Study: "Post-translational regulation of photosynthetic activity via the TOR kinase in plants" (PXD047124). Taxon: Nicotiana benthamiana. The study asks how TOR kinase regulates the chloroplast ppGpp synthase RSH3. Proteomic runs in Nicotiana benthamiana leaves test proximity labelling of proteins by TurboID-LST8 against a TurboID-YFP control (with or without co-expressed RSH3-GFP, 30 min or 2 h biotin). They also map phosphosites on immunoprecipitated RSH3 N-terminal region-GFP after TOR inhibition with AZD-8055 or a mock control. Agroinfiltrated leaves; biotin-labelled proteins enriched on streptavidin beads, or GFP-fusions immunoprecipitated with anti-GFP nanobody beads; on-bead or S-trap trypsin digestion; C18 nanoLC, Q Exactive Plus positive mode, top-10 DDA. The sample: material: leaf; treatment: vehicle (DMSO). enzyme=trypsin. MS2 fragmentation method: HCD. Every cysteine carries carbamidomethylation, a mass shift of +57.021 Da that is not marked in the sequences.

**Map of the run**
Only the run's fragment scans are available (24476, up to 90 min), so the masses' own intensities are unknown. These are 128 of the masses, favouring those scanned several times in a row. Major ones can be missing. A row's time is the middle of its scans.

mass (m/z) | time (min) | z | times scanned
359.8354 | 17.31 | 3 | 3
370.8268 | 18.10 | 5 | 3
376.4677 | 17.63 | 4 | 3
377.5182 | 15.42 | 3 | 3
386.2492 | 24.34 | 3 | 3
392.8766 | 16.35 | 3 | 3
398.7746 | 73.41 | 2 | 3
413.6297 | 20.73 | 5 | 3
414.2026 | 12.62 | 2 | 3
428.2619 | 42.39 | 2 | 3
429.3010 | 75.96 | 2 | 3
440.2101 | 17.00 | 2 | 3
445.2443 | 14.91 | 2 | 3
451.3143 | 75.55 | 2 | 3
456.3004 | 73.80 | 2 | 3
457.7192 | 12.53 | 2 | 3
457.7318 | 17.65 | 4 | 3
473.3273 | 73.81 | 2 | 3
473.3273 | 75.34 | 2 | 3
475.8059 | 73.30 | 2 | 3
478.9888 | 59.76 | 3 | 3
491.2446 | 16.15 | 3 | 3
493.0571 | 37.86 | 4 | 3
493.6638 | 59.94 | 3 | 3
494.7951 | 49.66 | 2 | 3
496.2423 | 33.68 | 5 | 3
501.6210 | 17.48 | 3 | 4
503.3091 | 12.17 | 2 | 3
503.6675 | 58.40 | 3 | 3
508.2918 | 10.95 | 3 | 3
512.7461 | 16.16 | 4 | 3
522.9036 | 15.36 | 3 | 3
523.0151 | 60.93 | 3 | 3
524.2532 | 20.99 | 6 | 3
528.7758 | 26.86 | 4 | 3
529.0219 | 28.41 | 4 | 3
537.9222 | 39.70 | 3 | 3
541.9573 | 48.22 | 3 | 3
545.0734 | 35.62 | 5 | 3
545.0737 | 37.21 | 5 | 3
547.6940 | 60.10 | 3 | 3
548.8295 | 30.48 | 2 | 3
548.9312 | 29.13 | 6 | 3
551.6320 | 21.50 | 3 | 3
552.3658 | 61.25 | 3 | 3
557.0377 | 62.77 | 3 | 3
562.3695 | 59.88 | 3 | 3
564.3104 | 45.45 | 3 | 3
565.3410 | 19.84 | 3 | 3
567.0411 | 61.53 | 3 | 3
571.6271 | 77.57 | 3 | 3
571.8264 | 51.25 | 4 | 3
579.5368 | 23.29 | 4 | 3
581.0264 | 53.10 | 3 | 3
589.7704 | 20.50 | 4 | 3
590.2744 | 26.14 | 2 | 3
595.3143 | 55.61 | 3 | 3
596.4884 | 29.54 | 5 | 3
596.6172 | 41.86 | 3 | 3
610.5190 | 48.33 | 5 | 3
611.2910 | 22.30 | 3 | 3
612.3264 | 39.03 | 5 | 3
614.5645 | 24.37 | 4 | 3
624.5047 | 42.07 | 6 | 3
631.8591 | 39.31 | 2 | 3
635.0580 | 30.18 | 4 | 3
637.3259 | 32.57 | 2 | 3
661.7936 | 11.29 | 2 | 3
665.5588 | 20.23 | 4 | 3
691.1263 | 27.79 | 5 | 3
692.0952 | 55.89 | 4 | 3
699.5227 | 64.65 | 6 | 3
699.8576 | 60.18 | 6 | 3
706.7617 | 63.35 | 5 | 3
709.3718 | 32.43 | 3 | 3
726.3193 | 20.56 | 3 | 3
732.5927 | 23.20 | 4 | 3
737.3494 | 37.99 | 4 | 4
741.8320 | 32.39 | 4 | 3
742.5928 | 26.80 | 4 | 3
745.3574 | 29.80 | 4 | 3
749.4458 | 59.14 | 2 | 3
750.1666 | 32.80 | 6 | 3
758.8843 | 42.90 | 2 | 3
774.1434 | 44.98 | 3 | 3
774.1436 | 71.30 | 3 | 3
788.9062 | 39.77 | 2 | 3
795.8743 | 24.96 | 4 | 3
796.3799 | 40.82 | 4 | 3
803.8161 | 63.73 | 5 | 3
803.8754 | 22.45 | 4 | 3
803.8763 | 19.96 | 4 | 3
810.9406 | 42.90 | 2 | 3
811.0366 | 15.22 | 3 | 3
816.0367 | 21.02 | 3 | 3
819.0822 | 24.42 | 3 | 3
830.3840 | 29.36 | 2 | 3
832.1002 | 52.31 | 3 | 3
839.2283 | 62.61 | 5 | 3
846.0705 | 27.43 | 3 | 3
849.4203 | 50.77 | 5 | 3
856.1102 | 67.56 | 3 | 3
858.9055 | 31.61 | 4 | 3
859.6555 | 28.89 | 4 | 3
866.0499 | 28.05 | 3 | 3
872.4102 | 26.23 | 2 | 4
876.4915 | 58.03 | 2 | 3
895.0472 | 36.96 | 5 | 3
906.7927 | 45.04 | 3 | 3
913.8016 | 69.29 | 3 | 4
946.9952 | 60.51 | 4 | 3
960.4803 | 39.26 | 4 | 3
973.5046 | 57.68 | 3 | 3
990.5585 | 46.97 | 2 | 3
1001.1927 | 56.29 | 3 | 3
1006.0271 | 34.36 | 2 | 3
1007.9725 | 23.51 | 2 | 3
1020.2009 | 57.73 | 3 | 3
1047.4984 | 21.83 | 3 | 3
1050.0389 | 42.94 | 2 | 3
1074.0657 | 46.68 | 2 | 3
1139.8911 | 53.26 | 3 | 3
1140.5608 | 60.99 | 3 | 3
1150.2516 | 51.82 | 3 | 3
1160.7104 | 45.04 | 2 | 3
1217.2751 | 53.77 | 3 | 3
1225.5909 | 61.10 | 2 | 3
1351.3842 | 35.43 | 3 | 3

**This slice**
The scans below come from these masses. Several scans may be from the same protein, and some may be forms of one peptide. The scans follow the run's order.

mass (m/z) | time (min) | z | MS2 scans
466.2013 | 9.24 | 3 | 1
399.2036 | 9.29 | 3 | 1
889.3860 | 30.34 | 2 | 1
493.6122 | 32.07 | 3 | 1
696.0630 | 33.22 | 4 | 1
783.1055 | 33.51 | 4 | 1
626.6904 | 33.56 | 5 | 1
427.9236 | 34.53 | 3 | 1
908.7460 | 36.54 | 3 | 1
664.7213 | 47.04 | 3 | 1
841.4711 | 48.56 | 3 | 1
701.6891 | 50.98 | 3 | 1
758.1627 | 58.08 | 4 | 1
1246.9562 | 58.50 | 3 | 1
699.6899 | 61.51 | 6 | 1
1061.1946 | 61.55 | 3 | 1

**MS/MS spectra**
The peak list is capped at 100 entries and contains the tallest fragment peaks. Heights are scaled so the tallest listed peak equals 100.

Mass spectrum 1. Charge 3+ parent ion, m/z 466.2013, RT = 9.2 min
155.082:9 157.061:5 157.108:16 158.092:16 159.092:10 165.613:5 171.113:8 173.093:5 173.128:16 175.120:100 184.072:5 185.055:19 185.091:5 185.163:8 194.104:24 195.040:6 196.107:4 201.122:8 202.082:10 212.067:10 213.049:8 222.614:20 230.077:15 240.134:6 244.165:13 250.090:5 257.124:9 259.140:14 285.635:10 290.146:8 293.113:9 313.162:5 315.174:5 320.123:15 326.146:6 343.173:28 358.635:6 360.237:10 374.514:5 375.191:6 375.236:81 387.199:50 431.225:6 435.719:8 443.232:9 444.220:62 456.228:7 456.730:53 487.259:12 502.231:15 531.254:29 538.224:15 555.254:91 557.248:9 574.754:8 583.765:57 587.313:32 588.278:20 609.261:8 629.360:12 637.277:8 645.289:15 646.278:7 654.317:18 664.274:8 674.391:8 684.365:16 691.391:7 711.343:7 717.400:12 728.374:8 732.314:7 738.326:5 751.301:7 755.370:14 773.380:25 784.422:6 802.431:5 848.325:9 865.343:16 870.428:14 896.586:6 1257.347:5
Marked peaks: {"y1": 175.12, "y2": 290.15, "y3": 387.20, "y3^2": 194.10, "y4": 444.22, "y4^2": 222.61, "y5": 531.25, "y6": 588.28, "y7": 645.29, "y10^2": 502.23, "y11^2": 583.77, "b2": 230.08, "b5": 664.27, "b6": 751.30, "b8": 865.34, "y1-H2O": 157.11, "y1-NH3": 158.09, "y5-H2O^2": 257.12, "y6-H2O^2": 285.64, "y11-H2O^2": 574.75, "b2-H2O": 212.07, "b2-NH3": 213.05, "b8-NH3": 848.33, "a2": 202.08, "internal GP": 155.08}
Peptide matches: {"DNYRDSGGSGPDR as its M+1 isotope": "99%"}

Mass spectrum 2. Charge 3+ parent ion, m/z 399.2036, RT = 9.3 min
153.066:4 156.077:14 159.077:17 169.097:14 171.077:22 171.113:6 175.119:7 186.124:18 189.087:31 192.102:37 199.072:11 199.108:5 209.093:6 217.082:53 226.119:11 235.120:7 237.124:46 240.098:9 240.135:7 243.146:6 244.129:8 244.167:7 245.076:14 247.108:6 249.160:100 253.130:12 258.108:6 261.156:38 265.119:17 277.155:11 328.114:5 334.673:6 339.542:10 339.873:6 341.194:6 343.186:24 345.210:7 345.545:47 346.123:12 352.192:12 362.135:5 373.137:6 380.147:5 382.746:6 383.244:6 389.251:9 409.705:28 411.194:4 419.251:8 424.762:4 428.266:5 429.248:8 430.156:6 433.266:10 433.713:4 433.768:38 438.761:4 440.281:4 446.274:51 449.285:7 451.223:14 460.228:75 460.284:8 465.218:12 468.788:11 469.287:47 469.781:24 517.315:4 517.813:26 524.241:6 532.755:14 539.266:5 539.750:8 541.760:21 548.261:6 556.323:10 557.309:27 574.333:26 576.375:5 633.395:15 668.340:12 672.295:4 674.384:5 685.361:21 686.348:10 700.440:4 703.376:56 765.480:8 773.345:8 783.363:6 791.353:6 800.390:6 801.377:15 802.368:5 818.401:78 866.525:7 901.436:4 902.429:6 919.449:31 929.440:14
Marked peaks: {"y2": 261.16, "y3": 389.25, "y4": 446.27, "y5": 574.33, "y6": 703.38, "y6^2": 352.19, "y7": 818.40, "y7^2": 409.71, "y8": 919.45, "y8^2": 460.23, "y9^2": 541.76, "b2": 277.16, "y2-H2O": 243.15, "y2-NH3": 244.13, "y4-NH3": 429.25, "y5-NH3": 557.31, "y6-H2O": 685.36, "y6-NH3": 686.35, "y6-H2O^2": 343.19, "y7-H2O": 800.39, "y7-NH3": 801.38, "y8-H2O": 901.44, "y8-NH3": 902.43, "y8-H2O^2": 451.22, "y9-H2O^2": 532.76, "a2": 249.16, "internal GK": 186.12, "internal TD-CO": 189.09, "internal TD-H2O": 199.07, "internal TD": 217.08, "internal YT-CO": 237.12, "internal EQ-H2O": 240.10, "internal DE": 245.08, "internal YT-H2O": 247.11, "internal EQ": 258.11, "internal YT": 265.12, "internal TDE-H2O": 328.11, "internal TDE": 346.12, "internal YTD-H2O": 362.14, "internal DEQ": 373.14, "internal YTD": 380.15, "internal DEQG": 430.16}
Peptide matches: {"LYTDEQGKNK": "99%"}

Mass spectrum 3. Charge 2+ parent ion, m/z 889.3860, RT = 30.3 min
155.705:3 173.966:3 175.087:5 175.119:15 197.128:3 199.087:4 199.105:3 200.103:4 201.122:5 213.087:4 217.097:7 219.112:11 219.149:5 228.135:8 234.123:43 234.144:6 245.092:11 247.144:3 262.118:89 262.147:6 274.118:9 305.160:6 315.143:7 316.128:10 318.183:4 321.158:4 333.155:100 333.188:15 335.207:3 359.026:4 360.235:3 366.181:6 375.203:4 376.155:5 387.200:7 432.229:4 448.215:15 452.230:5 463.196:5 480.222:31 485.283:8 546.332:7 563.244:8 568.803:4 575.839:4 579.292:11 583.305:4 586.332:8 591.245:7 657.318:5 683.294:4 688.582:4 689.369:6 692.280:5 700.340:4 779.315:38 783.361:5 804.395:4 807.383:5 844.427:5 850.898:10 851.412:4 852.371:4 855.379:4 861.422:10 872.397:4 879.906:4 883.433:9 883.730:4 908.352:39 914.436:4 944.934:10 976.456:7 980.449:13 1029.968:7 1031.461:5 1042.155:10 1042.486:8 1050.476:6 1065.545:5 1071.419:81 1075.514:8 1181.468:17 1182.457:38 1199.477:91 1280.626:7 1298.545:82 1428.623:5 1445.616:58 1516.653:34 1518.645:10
Marked peaks: {"y1": 175.12, "y3": 333.19, "y4": 448.22, "y5": 563.24, "y6": 692.28, "y7": 779.32, "y8": 908.35, "y9": 1071.42, "y10": 1199.48, "y11": 1298.55, "y12": 1445.62, "b2": 262.12, "b3": 333.16, "b4": 480.22, "b5": 579.29, "y10-H2O": 1181.47, "y10-NH3": 1182.46, "b2-NH3": 245.09, "b3-H2O": 315.14, "b3-NH3": 316.13, "b4-NH3": 463.20, "a2": 234.12, "a3": 305.16, "a4": 452.23, "internal FA": 219.11, "internal FV-CO": 219.15, "internal VQ": 228.14, "internal FV": 247.14, "internal AFV": 318.18, "internal FAF": 366.18, "internal FVQ": 375.20}
Peptide matches: {"NFAFVQYESEDDASR": "99%"}

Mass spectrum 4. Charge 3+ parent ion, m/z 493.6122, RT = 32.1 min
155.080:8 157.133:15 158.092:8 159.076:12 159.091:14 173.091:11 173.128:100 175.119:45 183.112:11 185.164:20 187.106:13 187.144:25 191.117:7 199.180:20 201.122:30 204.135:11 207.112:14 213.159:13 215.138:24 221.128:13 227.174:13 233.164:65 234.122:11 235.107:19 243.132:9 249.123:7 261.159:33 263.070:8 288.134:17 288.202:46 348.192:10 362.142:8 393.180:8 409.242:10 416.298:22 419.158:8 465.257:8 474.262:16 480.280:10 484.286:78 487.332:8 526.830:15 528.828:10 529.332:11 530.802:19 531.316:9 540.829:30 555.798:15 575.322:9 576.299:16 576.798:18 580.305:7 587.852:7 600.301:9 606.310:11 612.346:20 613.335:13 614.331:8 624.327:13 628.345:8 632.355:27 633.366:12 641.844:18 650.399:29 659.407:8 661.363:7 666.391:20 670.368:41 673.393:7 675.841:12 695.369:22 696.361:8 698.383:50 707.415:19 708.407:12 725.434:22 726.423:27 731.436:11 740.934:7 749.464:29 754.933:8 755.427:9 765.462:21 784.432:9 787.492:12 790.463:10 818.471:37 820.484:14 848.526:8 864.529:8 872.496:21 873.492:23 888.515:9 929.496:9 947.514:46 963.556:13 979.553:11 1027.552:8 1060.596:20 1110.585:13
Marked peaks: {"y3": 416.30, "y6": 731.44, "y7": 818.47, "y8": 947.51, "y8^2": 474.26, "y9": 1060.60, "y9^2": 530.80, "b2": 159.08, "y8-H2O": 929.50, "y8-H2O^2": 465.26, "b3-H2O": 288.13}
Peptide matches: {"ASFLIESVTDLRK": "90%"}

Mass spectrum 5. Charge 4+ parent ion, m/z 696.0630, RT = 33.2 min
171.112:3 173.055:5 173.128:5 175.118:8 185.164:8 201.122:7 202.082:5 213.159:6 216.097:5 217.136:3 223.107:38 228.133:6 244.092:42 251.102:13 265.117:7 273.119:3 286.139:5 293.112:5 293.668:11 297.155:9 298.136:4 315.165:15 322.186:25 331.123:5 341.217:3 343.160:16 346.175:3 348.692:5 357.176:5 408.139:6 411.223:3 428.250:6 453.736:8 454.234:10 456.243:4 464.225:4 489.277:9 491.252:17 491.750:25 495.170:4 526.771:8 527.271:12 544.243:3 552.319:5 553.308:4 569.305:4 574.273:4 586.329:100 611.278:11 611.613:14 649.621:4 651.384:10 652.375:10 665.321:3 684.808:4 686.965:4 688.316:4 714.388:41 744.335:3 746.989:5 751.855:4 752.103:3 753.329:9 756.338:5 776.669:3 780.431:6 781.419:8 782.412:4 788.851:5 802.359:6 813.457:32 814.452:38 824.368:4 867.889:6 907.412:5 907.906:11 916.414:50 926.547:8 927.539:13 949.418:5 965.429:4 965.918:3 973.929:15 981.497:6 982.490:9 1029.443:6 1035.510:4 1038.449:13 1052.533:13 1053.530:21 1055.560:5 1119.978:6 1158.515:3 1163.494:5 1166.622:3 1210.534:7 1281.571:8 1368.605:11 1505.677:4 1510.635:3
Marked peaks: {"y1": 175.12, "y2": 322.19, "y4": 574.27, "y5": 688.32, "y6": 802.36, "y7": 949.42, "y10": 1210.53, "y11": 1281.57, "y12": 1368.61, "y12^2": 684.81, "y13^2": 753.33, "y14^2": 788.85, "y15^2": 824.37, "y16^2": 867.89, "y17^2": 916.41, "y17^3": 611.28, "y18^2": 973.93, "y18^3": 649.62, "y19^2": 1038.45, "y20^2": 1119.98, "y20^3": 746.99, "y21^2": 1163.49, "b2": 173.06, "b3": 244.09, "b4": 343.16, "b5": 456.24, "y13-H2O^2": 744.34, "y17-H2O^2": 907.41, "b10-H2O": 1029.44, "b19-H2O^2": 907.91, "a3": 216.10, "a4": 315.17, "a5": 428.25, "internal SAGG": 273.12, "internal DAV": 286.14, "internal YED": 408.14, "internal PSAAH": 464.23, "internal SYED": 495.17, "y17^3+i": 611.61}
Peptide matches: {"GDAVLSYEDPSAAHSAGGFFNNHDFR": "99%"}

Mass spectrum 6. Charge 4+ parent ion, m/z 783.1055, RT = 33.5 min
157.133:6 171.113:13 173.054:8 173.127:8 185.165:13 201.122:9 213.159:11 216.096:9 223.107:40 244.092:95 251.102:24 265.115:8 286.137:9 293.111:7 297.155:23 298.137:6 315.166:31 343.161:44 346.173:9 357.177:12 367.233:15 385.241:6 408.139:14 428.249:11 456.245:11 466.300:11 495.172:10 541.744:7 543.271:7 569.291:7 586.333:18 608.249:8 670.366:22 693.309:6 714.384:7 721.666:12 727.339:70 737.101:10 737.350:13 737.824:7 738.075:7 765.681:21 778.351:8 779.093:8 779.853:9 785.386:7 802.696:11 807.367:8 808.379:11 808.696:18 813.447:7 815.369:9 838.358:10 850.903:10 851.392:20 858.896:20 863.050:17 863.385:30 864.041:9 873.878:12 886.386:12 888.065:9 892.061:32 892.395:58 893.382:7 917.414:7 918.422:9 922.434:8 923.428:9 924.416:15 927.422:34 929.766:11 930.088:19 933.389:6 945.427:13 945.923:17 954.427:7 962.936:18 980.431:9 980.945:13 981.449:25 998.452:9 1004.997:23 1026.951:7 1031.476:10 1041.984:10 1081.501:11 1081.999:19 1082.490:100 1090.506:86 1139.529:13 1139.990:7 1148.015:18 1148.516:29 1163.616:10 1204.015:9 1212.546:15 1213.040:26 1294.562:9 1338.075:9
Relative to scan 5, this peptide measures about 348.17 Da heavier. Recurring here: that scan's b2, b3, b4 and b5. Shifted by that mass, divided by the ion's charge: that scan's y2 to 670.37 (y5 here), y12^2 to 858.90 (y15^2 here), y13^2 to 927.42 (y16^2 here), y14^2 to 962.94 (y17^2 here), y15^2 to 998.45 (y18^2 here).
Marked peaks: {"y5": 670.37, "y6": 785.39, "y8^3": 346.17, "y13^2": 779.85, "y14^2": 815.37, "y15^2": 858.90, "y16^2": 927.42, "y17^2": 962.94, "y18^2": 998.45, "y19^2": 1041.98, "y20^2": 1090.51, "y20^3": 727.34, "y21^2": 1148.02, "y21^3": 765.68, "y22^2": 1212.55, "y22^3": 808.70, "y23^3": 863.05, "y24^3": 892.06, "y25^3": 929.77, "b2": 173.05, "b3": 244.09, "b4": 343.16, "b5": 456.25, "b6": 543.27, "y16-H2O^2": 918.42, "y17-NH3^2": 954.43, "y20-H2O^2": 1081.50, "y20-NH3^2": 1082.00, "y22-NH3^2": 1204.02, "b20-H2O^2": 981.45, "a3": 216.10, "a4": 315.17, "a5": 428.25, "internal AV": 171.11, "internal LS-CO": 173.13, "internal VL-CO": 185.17, "internal LS": 201.12, "internal VL": 213.16, "internal SY-CO": 223.11, "internal SY": 251.10, "internal YE-CO": 265.12, "internal DAV": 286.14, "internal YE": 293.11, "internal YED": 408.14, "internal SYED": 495.17, "y23^3+i": 863.39, "y24^3+i": 892.40, "y21^2+i": 1148.52, "y22^2+i": 1213.04}
Peptide matches: {"GDAVLSYEDPSAAHSAGGFFNNHDFRGYK": "99%"}

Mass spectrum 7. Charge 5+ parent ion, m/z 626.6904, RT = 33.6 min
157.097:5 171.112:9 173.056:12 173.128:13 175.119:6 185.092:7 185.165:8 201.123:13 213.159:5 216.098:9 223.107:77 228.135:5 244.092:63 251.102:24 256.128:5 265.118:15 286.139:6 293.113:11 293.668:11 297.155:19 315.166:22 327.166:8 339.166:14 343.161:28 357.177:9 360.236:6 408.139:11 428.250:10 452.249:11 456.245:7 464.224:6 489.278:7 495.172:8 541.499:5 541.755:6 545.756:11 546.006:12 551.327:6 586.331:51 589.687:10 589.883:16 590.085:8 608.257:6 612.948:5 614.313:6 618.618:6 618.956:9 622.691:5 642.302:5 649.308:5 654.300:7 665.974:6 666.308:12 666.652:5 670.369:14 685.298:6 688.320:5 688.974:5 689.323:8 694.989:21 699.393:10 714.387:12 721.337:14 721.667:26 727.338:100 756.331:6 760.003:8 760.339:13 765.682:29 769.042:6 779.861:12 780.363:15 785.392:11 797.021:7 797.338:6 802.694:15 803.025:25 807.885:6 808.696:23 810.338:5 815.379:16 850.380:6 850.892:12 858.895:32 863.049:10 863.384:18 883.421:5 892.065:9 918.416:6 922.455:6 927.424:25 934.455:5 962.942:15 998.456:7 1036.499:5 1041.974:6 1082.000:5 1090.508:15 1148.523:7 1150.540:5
The same neutral mass as scan 6, at another charge and at about the same time. Recurring here: scan 6's y18^2, y19^2, y20^2, y20^3, y21^3, y22^3, y23^3 and y24^3.
Marked peaks: {"y5": 670.37, "y6": 785.39, "y7": 922.46, "y8": 1036.50, "y9": 1150.54, "y10^2": 649.31, "y13^2": 779.86, "y14^2": 815.38, "y15^2": 858.90, "y16^2": 927.42, "y16^3": 618.62, "y17^2": 962.94, "y17^3": 642.30, "y18^2": 998.46, "y18^3": 665.97, "y19^2": 1041.97, "y19^3": 694.99, "y20^2": 1090.51, "y20^3": 727.34, "y21^3": 765.68, "y22^3": 808.70, "y23^3": 863.05, "y24^3": 892.07, "b2": 173.06, "b3": 244.09, "b4": 343.16, "b5": 456.25, "y15-NH3^2": 850.38, "y16-H2O^2": 918.42, "y20-NH3^2": 1082.00, "b7-H2O": 688.32, "a3": 216.10, "a4": 315.17, "a5": 428.25, "internal PS-CO": 157.10, "internal AV": 171.11, "internal LS-CO": 173.13, "internal PS": 185.09, "internal VL-CO": 185.17, "internal LS": 201.12, "internal VL": 213.16, "internal SY-CO": 223.11, "internal SY": 251.10, "internal PSA": 256.13, "internal YE-CO": 265.12, "internal DAV": 286.14, "internal YE": 293.11, "internal PSAA": 327.17, "internal YED": 408.14, "internal PSAAH": 464.22, "internal SYED": 495.17, "y16^3+i": 618.96, "y18^3+i": 666.31, "y13^2+i": 780.36, "y23^3+i": 863.38}
Peptide matches: {"GDAVLSYEDPSAAHSAGGFFNNHDFRGYK": "99%"}

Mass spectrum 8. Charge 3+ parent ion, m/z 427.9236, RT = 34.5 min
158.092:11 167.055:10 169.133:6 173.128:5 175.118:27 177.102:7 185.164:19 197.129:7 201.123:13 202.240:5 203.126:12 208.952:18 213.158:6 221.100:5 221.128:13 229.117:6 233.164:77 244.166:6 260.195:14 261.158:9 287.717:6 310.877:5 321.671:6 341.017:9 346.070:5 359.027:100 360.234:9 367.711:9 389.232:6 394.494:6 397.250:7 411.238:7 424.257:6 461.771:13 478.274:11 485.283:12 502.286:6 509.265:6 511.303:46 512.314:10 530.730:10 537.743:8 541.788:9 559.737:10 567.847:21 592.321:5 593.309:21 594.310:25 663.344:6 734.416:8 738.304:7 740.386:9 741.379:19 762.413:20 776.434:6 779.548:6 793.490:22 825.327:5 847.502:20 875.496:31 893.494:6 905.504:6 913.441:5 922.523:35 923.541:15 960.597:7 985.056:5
Marked peaks: {"y2": 260.20, "y6": 793.49, "y6^2": 397.25, "y7": 922.52, "y7^2": 461.77, "y8^2": 511.30, "y9^2": 567.85, "b2": 261.16, "y7-NH3": 905.50, "a2": 233.16}
Peptide matches: {"FLVELRTYLK": "85%"}

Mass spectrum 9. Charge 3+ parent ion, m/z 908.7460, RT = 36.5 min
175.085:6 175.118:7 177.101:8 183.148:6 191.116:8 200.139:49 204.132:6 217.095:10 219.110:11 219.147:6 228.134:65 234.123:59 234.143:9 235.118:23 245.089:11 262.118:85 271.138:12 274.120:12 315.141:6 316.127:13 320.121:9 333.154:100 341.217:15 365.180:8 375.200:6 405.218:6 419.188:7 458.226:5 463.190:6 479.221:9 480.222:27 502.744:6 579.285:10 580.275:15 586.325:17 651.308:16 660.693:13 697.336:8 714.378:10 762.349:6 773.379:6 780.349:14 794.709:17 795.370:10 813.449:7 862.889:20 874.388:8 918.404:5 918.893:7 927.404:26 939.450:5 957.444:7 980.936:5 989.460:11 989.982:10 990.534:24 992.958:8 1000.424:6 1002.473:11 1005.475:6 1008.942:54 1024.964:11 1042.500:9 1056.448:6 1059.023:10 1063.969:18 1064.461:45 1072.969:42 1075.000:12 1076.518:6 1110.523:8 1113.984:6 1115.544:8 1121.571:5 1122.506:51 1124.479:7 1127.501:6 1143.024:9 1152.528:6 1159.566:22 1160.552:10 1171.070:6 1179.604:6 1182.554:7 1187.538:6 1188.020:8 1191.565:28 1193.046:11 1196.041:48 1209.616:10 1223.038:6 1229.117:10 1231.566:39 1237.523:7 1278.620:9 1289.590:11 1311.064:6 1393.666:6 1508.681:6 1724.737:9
Marked peaks: {"y2": 234.14, "y3": 365.18, "y4": 479.22, "y5": 580.28, "y6": 651.31, "y7": 780.35, "y12": 1278.62, "y13": 1393.67, "y13^2": 697.34, "y14": 1508.68, "y16^2": 862.89, "y17^2": 927.40, "y18^2": 1008.94, "y19^2": 1072.97, "y20^2": 1122.51, "y21^2": 1196.04, "y22^2": 1231.57, "b2": 262.12, "b3": 333.15, "b4": 480.22, "b5": 579.29, "y7-H2O": 762.35, "y17-H2O^2": 918.40, "y17-NH3^2": 918.89, "y18-NH3^2": 1000.42, "y19-NH3^2": 1064.46, "y21-NH3^2": 1187.54, "y22-NH3^2": 1223.04, "b2-NH3": 245.09, "b3-H2O": 315.14, "b3-NH3": 316.13, "b4-NH3": 463.19, "b19-NH3^2": 1063.97, "b20-H2O^2": 1113.98, "a2": 234.12, "internal FA-CO": 191.12, "internal VQ-CO": 200.14, "internal FA": 219.11, "internal VQ": 228.13, "internal FVQ": 375.20}
Peptide matches: {"NFAFVQYESEDDASRALEATNMSK as its M+1 isotope": "99%"}

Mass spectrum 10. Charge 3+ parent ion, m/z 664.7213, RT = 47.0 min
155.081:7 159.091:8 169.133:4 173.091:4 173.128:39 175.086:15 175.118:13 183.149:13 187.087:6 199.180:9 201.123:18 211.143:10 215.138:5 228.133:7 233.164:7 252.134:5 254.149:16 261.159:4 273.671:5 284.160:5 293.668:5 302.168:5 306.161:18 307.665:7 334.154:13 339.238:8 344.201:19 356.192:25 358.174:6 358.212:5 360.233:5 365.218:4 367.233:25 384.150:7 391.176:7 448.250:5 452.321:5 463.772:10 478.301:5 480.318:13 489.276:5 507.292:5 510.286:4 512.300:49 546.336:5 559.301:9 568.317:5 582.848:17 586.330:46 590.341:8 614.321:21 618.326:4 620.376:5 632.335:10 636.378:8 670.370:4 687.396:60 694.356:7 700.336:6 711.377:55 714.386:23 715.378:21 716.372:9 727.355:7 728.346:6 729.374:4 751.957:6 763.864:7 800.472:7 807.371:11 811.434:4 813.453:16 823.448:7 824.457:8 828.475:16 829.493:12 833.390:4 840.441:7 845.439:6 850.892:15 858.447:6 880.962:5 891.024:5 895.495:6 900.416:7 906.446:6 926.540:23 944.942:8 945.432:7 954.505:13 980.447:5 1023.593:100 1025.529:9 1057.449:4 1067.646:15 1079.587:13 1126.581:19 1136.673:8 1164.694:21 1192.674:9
Marked peaks: {"y5": 590.34, "y6": 687.40, "y6^2": 344.20, "y7": 800.47, "y10": 1067.65, "y11": 1164.69, "y11^2": 582.85, "b2": 211.14, "b5": 568.32, "b7": 828.48, "b10": 1079.59, "b11": 1192.67, "y6-NH3": 670.37, "a2": 183.15}
Peptide matches: {"LPPYPLFPPGLIPGMVRK": "90%"}

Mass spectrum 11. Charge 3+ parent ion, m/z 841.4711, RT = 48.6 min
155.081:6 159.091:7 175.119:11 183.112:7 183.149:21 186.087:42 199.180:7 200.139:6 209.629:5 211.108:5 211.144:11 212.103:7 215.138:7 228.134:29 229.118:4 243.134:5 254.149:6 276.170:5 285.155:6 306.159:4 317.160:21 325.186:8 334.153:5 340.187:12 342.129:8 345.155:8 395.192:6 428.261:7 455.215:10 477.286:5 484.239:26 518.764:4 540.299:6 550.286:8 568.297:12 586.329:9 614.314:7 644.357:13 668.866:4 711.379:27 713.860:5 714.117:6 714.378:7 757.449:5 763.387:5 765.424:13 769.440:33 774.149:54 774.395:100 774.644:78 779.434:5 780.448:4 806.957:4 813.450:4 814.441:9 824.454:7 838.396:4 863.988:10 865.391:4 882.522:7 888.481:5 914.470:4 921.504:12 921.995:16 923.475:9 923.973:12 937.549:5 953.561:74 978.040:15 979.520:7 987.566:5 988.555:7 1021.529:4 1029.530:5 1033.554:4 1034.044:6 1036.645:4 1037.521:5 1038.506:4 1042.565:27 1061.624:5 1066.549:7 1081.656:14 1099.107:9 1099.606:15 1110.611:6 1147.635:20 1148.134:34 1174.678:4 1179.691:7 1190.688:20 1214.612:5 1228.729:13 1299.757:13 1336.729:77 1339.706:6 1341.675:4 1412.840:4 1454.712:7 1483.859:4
Marked peaks: {"y1": 175.12, "y6": 644.36, "y7": 757.45, "y9": 953.56, "y9^2": 477.29, "y10": 1081.66, "y11": 1228.73, "y12": 1299.76, "y13": 1412.84, "y14": 1483.86, "y15^2": 806.96, "y16^2": 863.99, "y17^2": 921.50, "y18^2": 978.04, "y19^2": 1042.57, "y20^2": 1099.11, "y21^2": 1147.64, "y21^3": 765.42, "b2": 228.13, "b3": 325.19, "b9": 1038.51, "y19-H2O^2": 1033.55, "y19-NH3^2": 1034.04, "b2-NH3": 211.11, "b5-NH3": 550.29, "b15-H2O^2": 824.45, "a2": 200.14, "internal PLE": 340.19, "internal PLELD": 568.30, "y20^2+i": 1099.61, "y21^2+i": 1148.13}
Peptide matches: {"INPLELDNEALAFKPVLGPMLAR as its M+1 isotope": "99%"}

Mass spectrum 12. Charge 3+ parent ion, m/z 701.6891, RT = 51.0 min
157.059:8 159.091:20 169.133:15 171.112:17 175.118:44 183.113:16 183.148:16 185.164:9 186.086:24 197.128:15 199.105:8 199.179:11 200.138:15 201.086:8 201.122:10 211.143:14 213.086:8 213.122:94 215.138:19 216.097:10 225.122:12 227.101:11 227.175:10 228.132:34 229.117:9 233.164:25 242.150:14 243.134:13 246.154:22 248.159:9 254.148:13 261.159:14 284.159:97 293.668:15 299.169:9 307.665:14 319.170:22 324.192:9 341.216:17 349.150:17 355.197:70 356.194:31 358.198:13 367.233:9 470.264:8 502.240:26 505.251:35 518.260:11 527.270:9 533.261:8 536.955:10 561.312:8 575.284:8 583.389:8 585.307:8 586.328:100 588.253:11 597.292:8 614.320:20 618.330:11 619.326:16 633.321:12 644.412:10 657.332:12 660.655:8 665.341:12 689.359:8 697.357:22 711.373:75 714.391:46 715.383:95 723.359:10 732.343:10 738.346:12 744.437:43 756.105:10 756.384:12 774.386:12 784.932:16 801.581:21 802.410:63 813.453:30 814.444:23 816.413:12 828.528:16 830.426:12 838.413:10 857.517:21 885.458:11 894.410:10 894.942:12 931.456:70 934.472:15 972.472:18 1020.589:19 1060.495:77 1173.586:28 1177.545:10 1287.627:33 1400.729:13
Marked peaks: {"y1": 175.12, "y3": 319.17, "y4": 505.25, "y5": 618.33, "y6": 715.38, "y6^2": 358.20, "y7": 802.41, "y8": 931.46, "y9": 1060.50, "y10": 1173.59, "y11": 1287.63, "y12": 1400.73, "b2": 213.12, "b3": 284.16, "b4": 355.20, "b5": 518.26, "b6": 575.28, "b8": 816.41, "y13-NH3^2": 756.38, "internal VAA": 242.15, "internal GQL": 299.17, "internal LNL": 341.22, "internal YGQ": 349.15, "internal QLN": 356.19, "W immonium": 159.09}
Peptide matches: {"(+42.01)-AVAAYGQLNLEESPLWGSR": "99%"}

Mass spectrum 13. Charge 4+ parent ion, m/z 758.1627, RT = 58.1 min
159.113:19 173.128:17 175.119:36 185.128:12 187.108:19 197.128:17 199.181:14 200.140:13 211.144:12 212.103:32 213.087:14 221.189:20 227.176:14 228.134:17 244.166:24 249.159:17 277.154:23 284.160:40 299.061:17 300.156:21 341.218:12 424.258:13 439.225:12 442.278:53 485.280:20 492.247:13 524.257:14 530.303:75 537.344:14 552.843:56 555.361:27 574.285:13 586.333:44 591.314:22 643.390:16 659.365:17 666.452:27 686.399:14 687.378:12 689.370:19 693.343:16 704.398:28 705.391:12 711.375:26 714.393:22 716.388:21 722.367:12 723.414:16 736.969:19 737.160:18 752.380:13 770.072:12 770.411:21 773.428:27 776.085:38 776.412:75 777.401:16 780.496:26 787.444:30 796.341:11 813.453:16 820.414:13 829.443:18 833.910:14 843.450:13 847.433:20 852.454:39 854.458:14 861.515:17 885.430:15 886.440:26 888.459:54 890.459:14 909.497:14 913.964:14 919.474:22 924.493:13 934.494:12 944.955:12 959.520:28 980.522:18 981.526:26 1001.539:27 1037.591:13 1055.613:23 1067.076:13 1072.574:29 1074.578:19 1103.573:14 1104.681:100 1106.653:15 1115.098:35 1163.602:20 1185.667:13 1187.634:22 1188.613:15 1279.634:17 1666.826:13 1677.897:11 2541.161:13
Marked peaks: {"y1": 175.12, "y5": 530.30, "y6": 643.39, "y8": 787.44, "y9": 934.49, "y13^2": 723.41, "y15^2": 852.45, "y17^2": 959.52, "y19^3": 711.38, "y20^2": 1115.10, "y21^3": 776.09, "b2": 277.15, "b5": 591.31, "b6": 704.40, "y8-NH3": 770.41, "y15-H2O^2": 843.45, "b5-NH3": 574.29, "b6-H2O": 686.40, "b6-NH3": 687.38, "a2": 249.16}
Peptide matches: {"IYISNLPPDVTIEELRELFGSIGQVAR": "99%"}

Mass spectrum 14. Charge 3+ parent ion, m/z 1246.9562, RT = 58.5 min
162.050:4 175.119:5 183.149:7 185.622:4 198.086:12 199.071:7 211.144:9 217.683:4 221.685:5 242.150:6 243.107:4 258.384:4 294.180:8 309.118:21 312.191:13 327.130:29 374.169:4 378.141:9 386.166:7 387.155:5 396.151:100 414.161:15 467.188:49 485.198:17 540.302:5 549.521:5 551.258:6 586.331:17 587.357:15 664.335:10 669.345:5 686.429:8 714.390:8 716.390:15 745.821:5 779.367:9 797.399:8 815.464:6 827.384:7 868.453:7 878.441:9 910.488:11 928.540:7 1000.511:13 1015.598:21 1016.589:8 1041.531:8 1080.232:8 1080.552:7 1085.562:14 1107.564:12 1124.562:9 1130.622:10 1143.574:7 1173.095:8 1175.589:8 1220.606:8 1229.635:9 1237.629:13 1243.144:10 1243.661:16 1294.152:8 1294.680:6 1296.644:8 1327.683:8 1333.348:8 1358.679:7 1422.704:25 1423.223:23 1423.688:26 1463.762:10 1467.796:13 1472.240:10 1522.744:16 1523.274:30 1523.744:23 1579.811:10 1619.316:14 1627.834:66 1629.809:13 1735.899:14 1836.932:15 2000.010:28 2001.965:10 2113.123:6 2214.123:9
Marked peaks: {"y5": 587.36, "y5^2": 294.18, "y6": 686.43, "y7": 815.46, "y8": 928.54, "y9": 1015.60, "y10": 1130.62, "y13": 1463.76, "y16": 1735.90, "y16^2": 868.45, "y17": 1836.93, "y18": 2000.01, "y18^2": 1000.51, "y19": 2113.12, "y20": 2214.12, "y20^2": 1107.56, "y21^2": 1173.10, "y22^2": 1229.64, "y25^2": 1422.70, "y26^2": 1472.24, "y27^2": 1522.74, "y29^2": 1627.83, "b2": 199.07, "b3": 327.13, "b4": 414.16, "b5": 485.20, "y29-NH3^2": 1619.32, "b3-H2O": 309.12, "b4-H2O": 396.15, "b5-H2O": 467.19, "b8-NH3": 779.37, "b9-NH3": 878.44, "a4": 386.17, "internal PL-CO": 183.15, "internal PL": 211.14, "internal QI": 242.15, "internal PLT": 312.19, "internal SQSA": 374.17, "internal PLTVE": 540.30, "internal PLTVEE": 669.35}
Peptide matches: {"(-17.03)-QSQSAPLTVEEQIMTIYTGTNGYLDSLEVGQVRK": "99%"}

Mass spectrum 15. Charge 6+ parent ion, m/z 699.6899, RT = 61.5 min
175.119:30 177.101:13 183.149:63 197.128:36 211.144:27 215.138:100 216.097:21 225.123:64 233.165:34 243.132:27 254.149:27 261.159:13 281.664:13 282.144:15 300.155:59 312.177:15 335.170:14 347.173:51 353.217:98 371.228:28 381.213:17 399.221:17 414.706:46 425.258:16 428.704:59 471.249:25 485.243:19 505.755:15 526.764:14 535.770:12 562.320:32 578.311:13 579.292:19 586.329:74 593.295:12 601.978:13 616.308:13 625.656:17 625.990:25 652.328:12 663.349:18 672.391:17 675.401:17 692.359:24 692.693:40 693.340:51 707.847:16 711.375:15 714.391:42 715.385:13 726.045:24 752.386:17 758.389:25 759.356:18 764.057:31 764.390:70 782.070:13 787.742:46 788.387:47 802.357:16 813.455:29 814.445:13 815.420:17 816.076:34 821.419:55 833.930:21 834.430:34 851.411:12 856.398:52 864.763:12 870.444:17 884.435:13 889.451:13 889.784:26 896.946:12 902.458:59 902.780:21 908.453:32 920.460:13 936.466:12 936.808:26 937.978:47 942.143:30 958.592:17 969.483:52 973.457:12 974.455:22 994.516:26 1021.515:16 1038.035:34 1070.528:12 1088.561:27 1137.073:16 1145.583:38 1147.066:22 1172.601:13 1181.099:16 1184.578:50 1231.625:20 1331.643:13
Marked peaks: no assignments
Peptide matches: unassigned
A peptide near this m/z would explain some peaks: ELGVPIVMHDYLTGGFTANTSLAHYCRDNGLLLHIHR (6+, m/z 699.36): y1 175.12, b2 243.13, b3 300.16, y2 312.18, b4 399.22, y4 562.32, y5 675.40, y8 958.59

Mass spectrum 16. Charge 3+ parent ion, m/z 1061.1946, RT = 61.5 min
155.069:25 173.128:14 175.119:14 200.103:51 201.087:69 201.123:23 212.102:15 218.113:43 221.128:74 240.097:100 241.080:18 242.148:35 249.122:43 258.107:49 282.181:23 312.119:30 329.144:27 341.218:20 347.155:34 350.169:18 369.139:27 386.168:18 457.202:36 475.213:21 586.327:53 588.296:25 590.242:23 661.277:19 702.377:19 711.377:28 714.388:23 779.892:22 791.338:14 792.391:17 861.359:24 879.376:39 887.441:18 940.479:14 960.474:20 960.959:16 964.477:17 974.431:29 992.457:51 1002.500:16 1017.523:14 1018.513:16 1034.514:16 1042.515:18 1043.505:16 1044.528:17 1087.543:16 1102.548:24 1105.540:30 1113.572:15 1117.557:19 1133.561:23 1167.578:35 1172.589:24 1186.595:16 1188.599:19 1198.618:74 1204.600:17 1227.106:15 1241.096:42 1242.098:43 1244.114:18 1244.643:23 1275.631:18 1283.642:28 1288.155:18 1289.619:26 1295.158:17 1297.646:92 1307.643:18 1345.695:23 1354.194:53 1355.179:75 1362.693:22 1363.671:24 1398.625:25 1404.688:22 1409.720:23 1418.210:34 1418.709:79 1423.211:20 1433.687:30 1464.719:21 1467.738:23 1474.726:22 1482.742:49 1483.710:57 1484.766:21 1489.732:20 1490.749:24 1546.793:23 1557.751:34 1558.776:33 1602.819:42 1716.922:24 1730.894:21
Marked peaks: {"y2": 218.11, "y3": 347.16, "y4": 475.21, "y5": 588.30, "b2": 249.12, "b3": 350.17, "b8": 879.38, "b9": 992.46, "b10": 1105.54, "b14": 1546.79, "b20^2": 1167.58, "b21^2": 1241.10, "b22^2": 1297.65, "b23^2": 1354.19, "b24^2": 1418.21, "b25^2": 1482.74, "y2-H2O": 200.10, "y2-NH3": 201.09, "y3-H2O": 329.14, "y4-H2O": 457.20, "y9-NH3": 1102.55, "b5-H2O": 590.24, "b6-H2O": 661.28, "b8-H2O": 861.36, "b9-H2O": 974.43, "a2": 221.13, "internal QEQ": 386.17, "b24^2+i": 1418.71}
Peptide matches: {"TFTEEAEALLKEAIQEQMDRFILQEQA": "99%"}

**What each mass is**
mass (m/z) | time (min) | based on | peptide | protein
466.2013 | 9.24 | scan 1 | DNYRDSGGSGPDR as its M+1 isotope | Transcription initiation factor TFIID subunit 15b (A0A1U7XGT1)
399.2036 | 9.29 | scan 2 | LYTDEQGKNK | Transcription initiation factor TFIID subunit 15b (A0A1U7XGT1)
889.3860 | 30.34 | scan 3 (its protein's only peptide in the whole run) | NFAFVQYESEDDASR | Serine/arginine-rich splicing factor RS41-like isoform X1 (A0A1U7V8P4) (rests on one peptide)
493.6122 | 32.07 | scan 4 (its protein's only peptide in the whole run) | ASFLIESVTDLRK | Blue-light photoreceptor PHR2-like (A0A1S3XW91) (rests on one peptide)
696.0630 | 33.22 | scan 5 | GDAVLSYEDPSAAHSAGGFFNNHDFR | Transcription initiation factor TFIID subunit 15b (A0A1U7XGT1)
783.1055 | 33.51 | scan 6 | GDAVLSYEDPSAAHSAGGFFNNHDFRGYK | Transcription initiation factor TFIID subunit 15b (A0A1U7XGT1)
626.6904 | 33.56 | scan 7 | GDAVLSYEDPSAAHSAGGFFNNHDFRGYK | Transcription initiation factor TFIID subunit 15b (A0A1U7XGT1)
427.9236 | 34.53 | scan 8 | FLVELRTYLK | atpA
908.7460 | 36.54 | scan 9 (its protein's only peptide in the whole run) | NFAFVQYESEDDASRALEATNMSK as its M+1 isotope | Serine/arginine-rich splicing factor RS41-like isoform X1 (A0A1U7V8P4) (rests on one peptide)
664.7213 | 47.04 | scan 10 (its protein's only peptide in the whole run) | LPPYPLFPPGLIPGMVRK | Calcium homeostasis endoplasmic reticulum protein-like (A0A1U7YF76) (rests on one peptide)
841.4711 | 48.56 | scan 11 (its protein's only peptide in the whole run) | INPLELDNEALAFKPVLGPMLAR as its M+1 isotope | Calcium homeostasis endoplasmic reticulum protein-like (A0A1U7YF76) (rests on one peptide)
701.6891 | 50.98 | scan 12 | (+42.01)-AVAAYGQLNLEESPLWGSR | Cyclin-dependent kinase C-1-like (A0A1U7Y1Y0)
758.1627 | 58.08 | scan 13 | IYISNLPPDVTIEELRELFGSIGQVAR | Transcription initiation factor TFIID subunit 15b (A0A1U7XGT1)
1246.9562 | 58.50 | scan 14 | (-17.03)-QSQSAPLTVEEQIMTIYTGTNGYLDSLEVGQVRK | atpA
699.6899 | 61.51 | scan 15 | unlabelled | -
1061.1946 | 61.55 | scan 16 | TFTEEAEALLKEAIQEQMDRFILQEQA | atpA

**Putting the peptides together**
- Scans 1, 2, 5, 6, 7 and 13: 5 peptides of Transcription initiation factor TFIID subunit 15b (LOC104237606, A0A1U7XGT1, Nicotiana sylvestris). These scans cover residues 323-349, 366-404 and 438-450 of its 461 residues.
- Scans 3 and 9: 2 peptides of Serine/arginine-rich splicing factor RS41-like isoform X1 (LOC104214747, A0A1U7V8P4, Nicotiana sylvestris). These scans cover residues 131-154 of its 252 residues.
- Scans 8, 14 and 16: 3 peptides of ATP synthase subunit alpha, chloroplastic (atpA, Q3C1H4, Nicotiana sylvestris). These scans cover residues 423-466 and 481-507 of its 507 residues.
- Scans 10 and 11: 2 peptides of Calcium homeostasis endoplasmic reticulum protein-like (LOC104248234, A0A1U7YF76, Nicotiana sylvestris). These scans cover residues 336-358 and 507-524 of its 673 residues.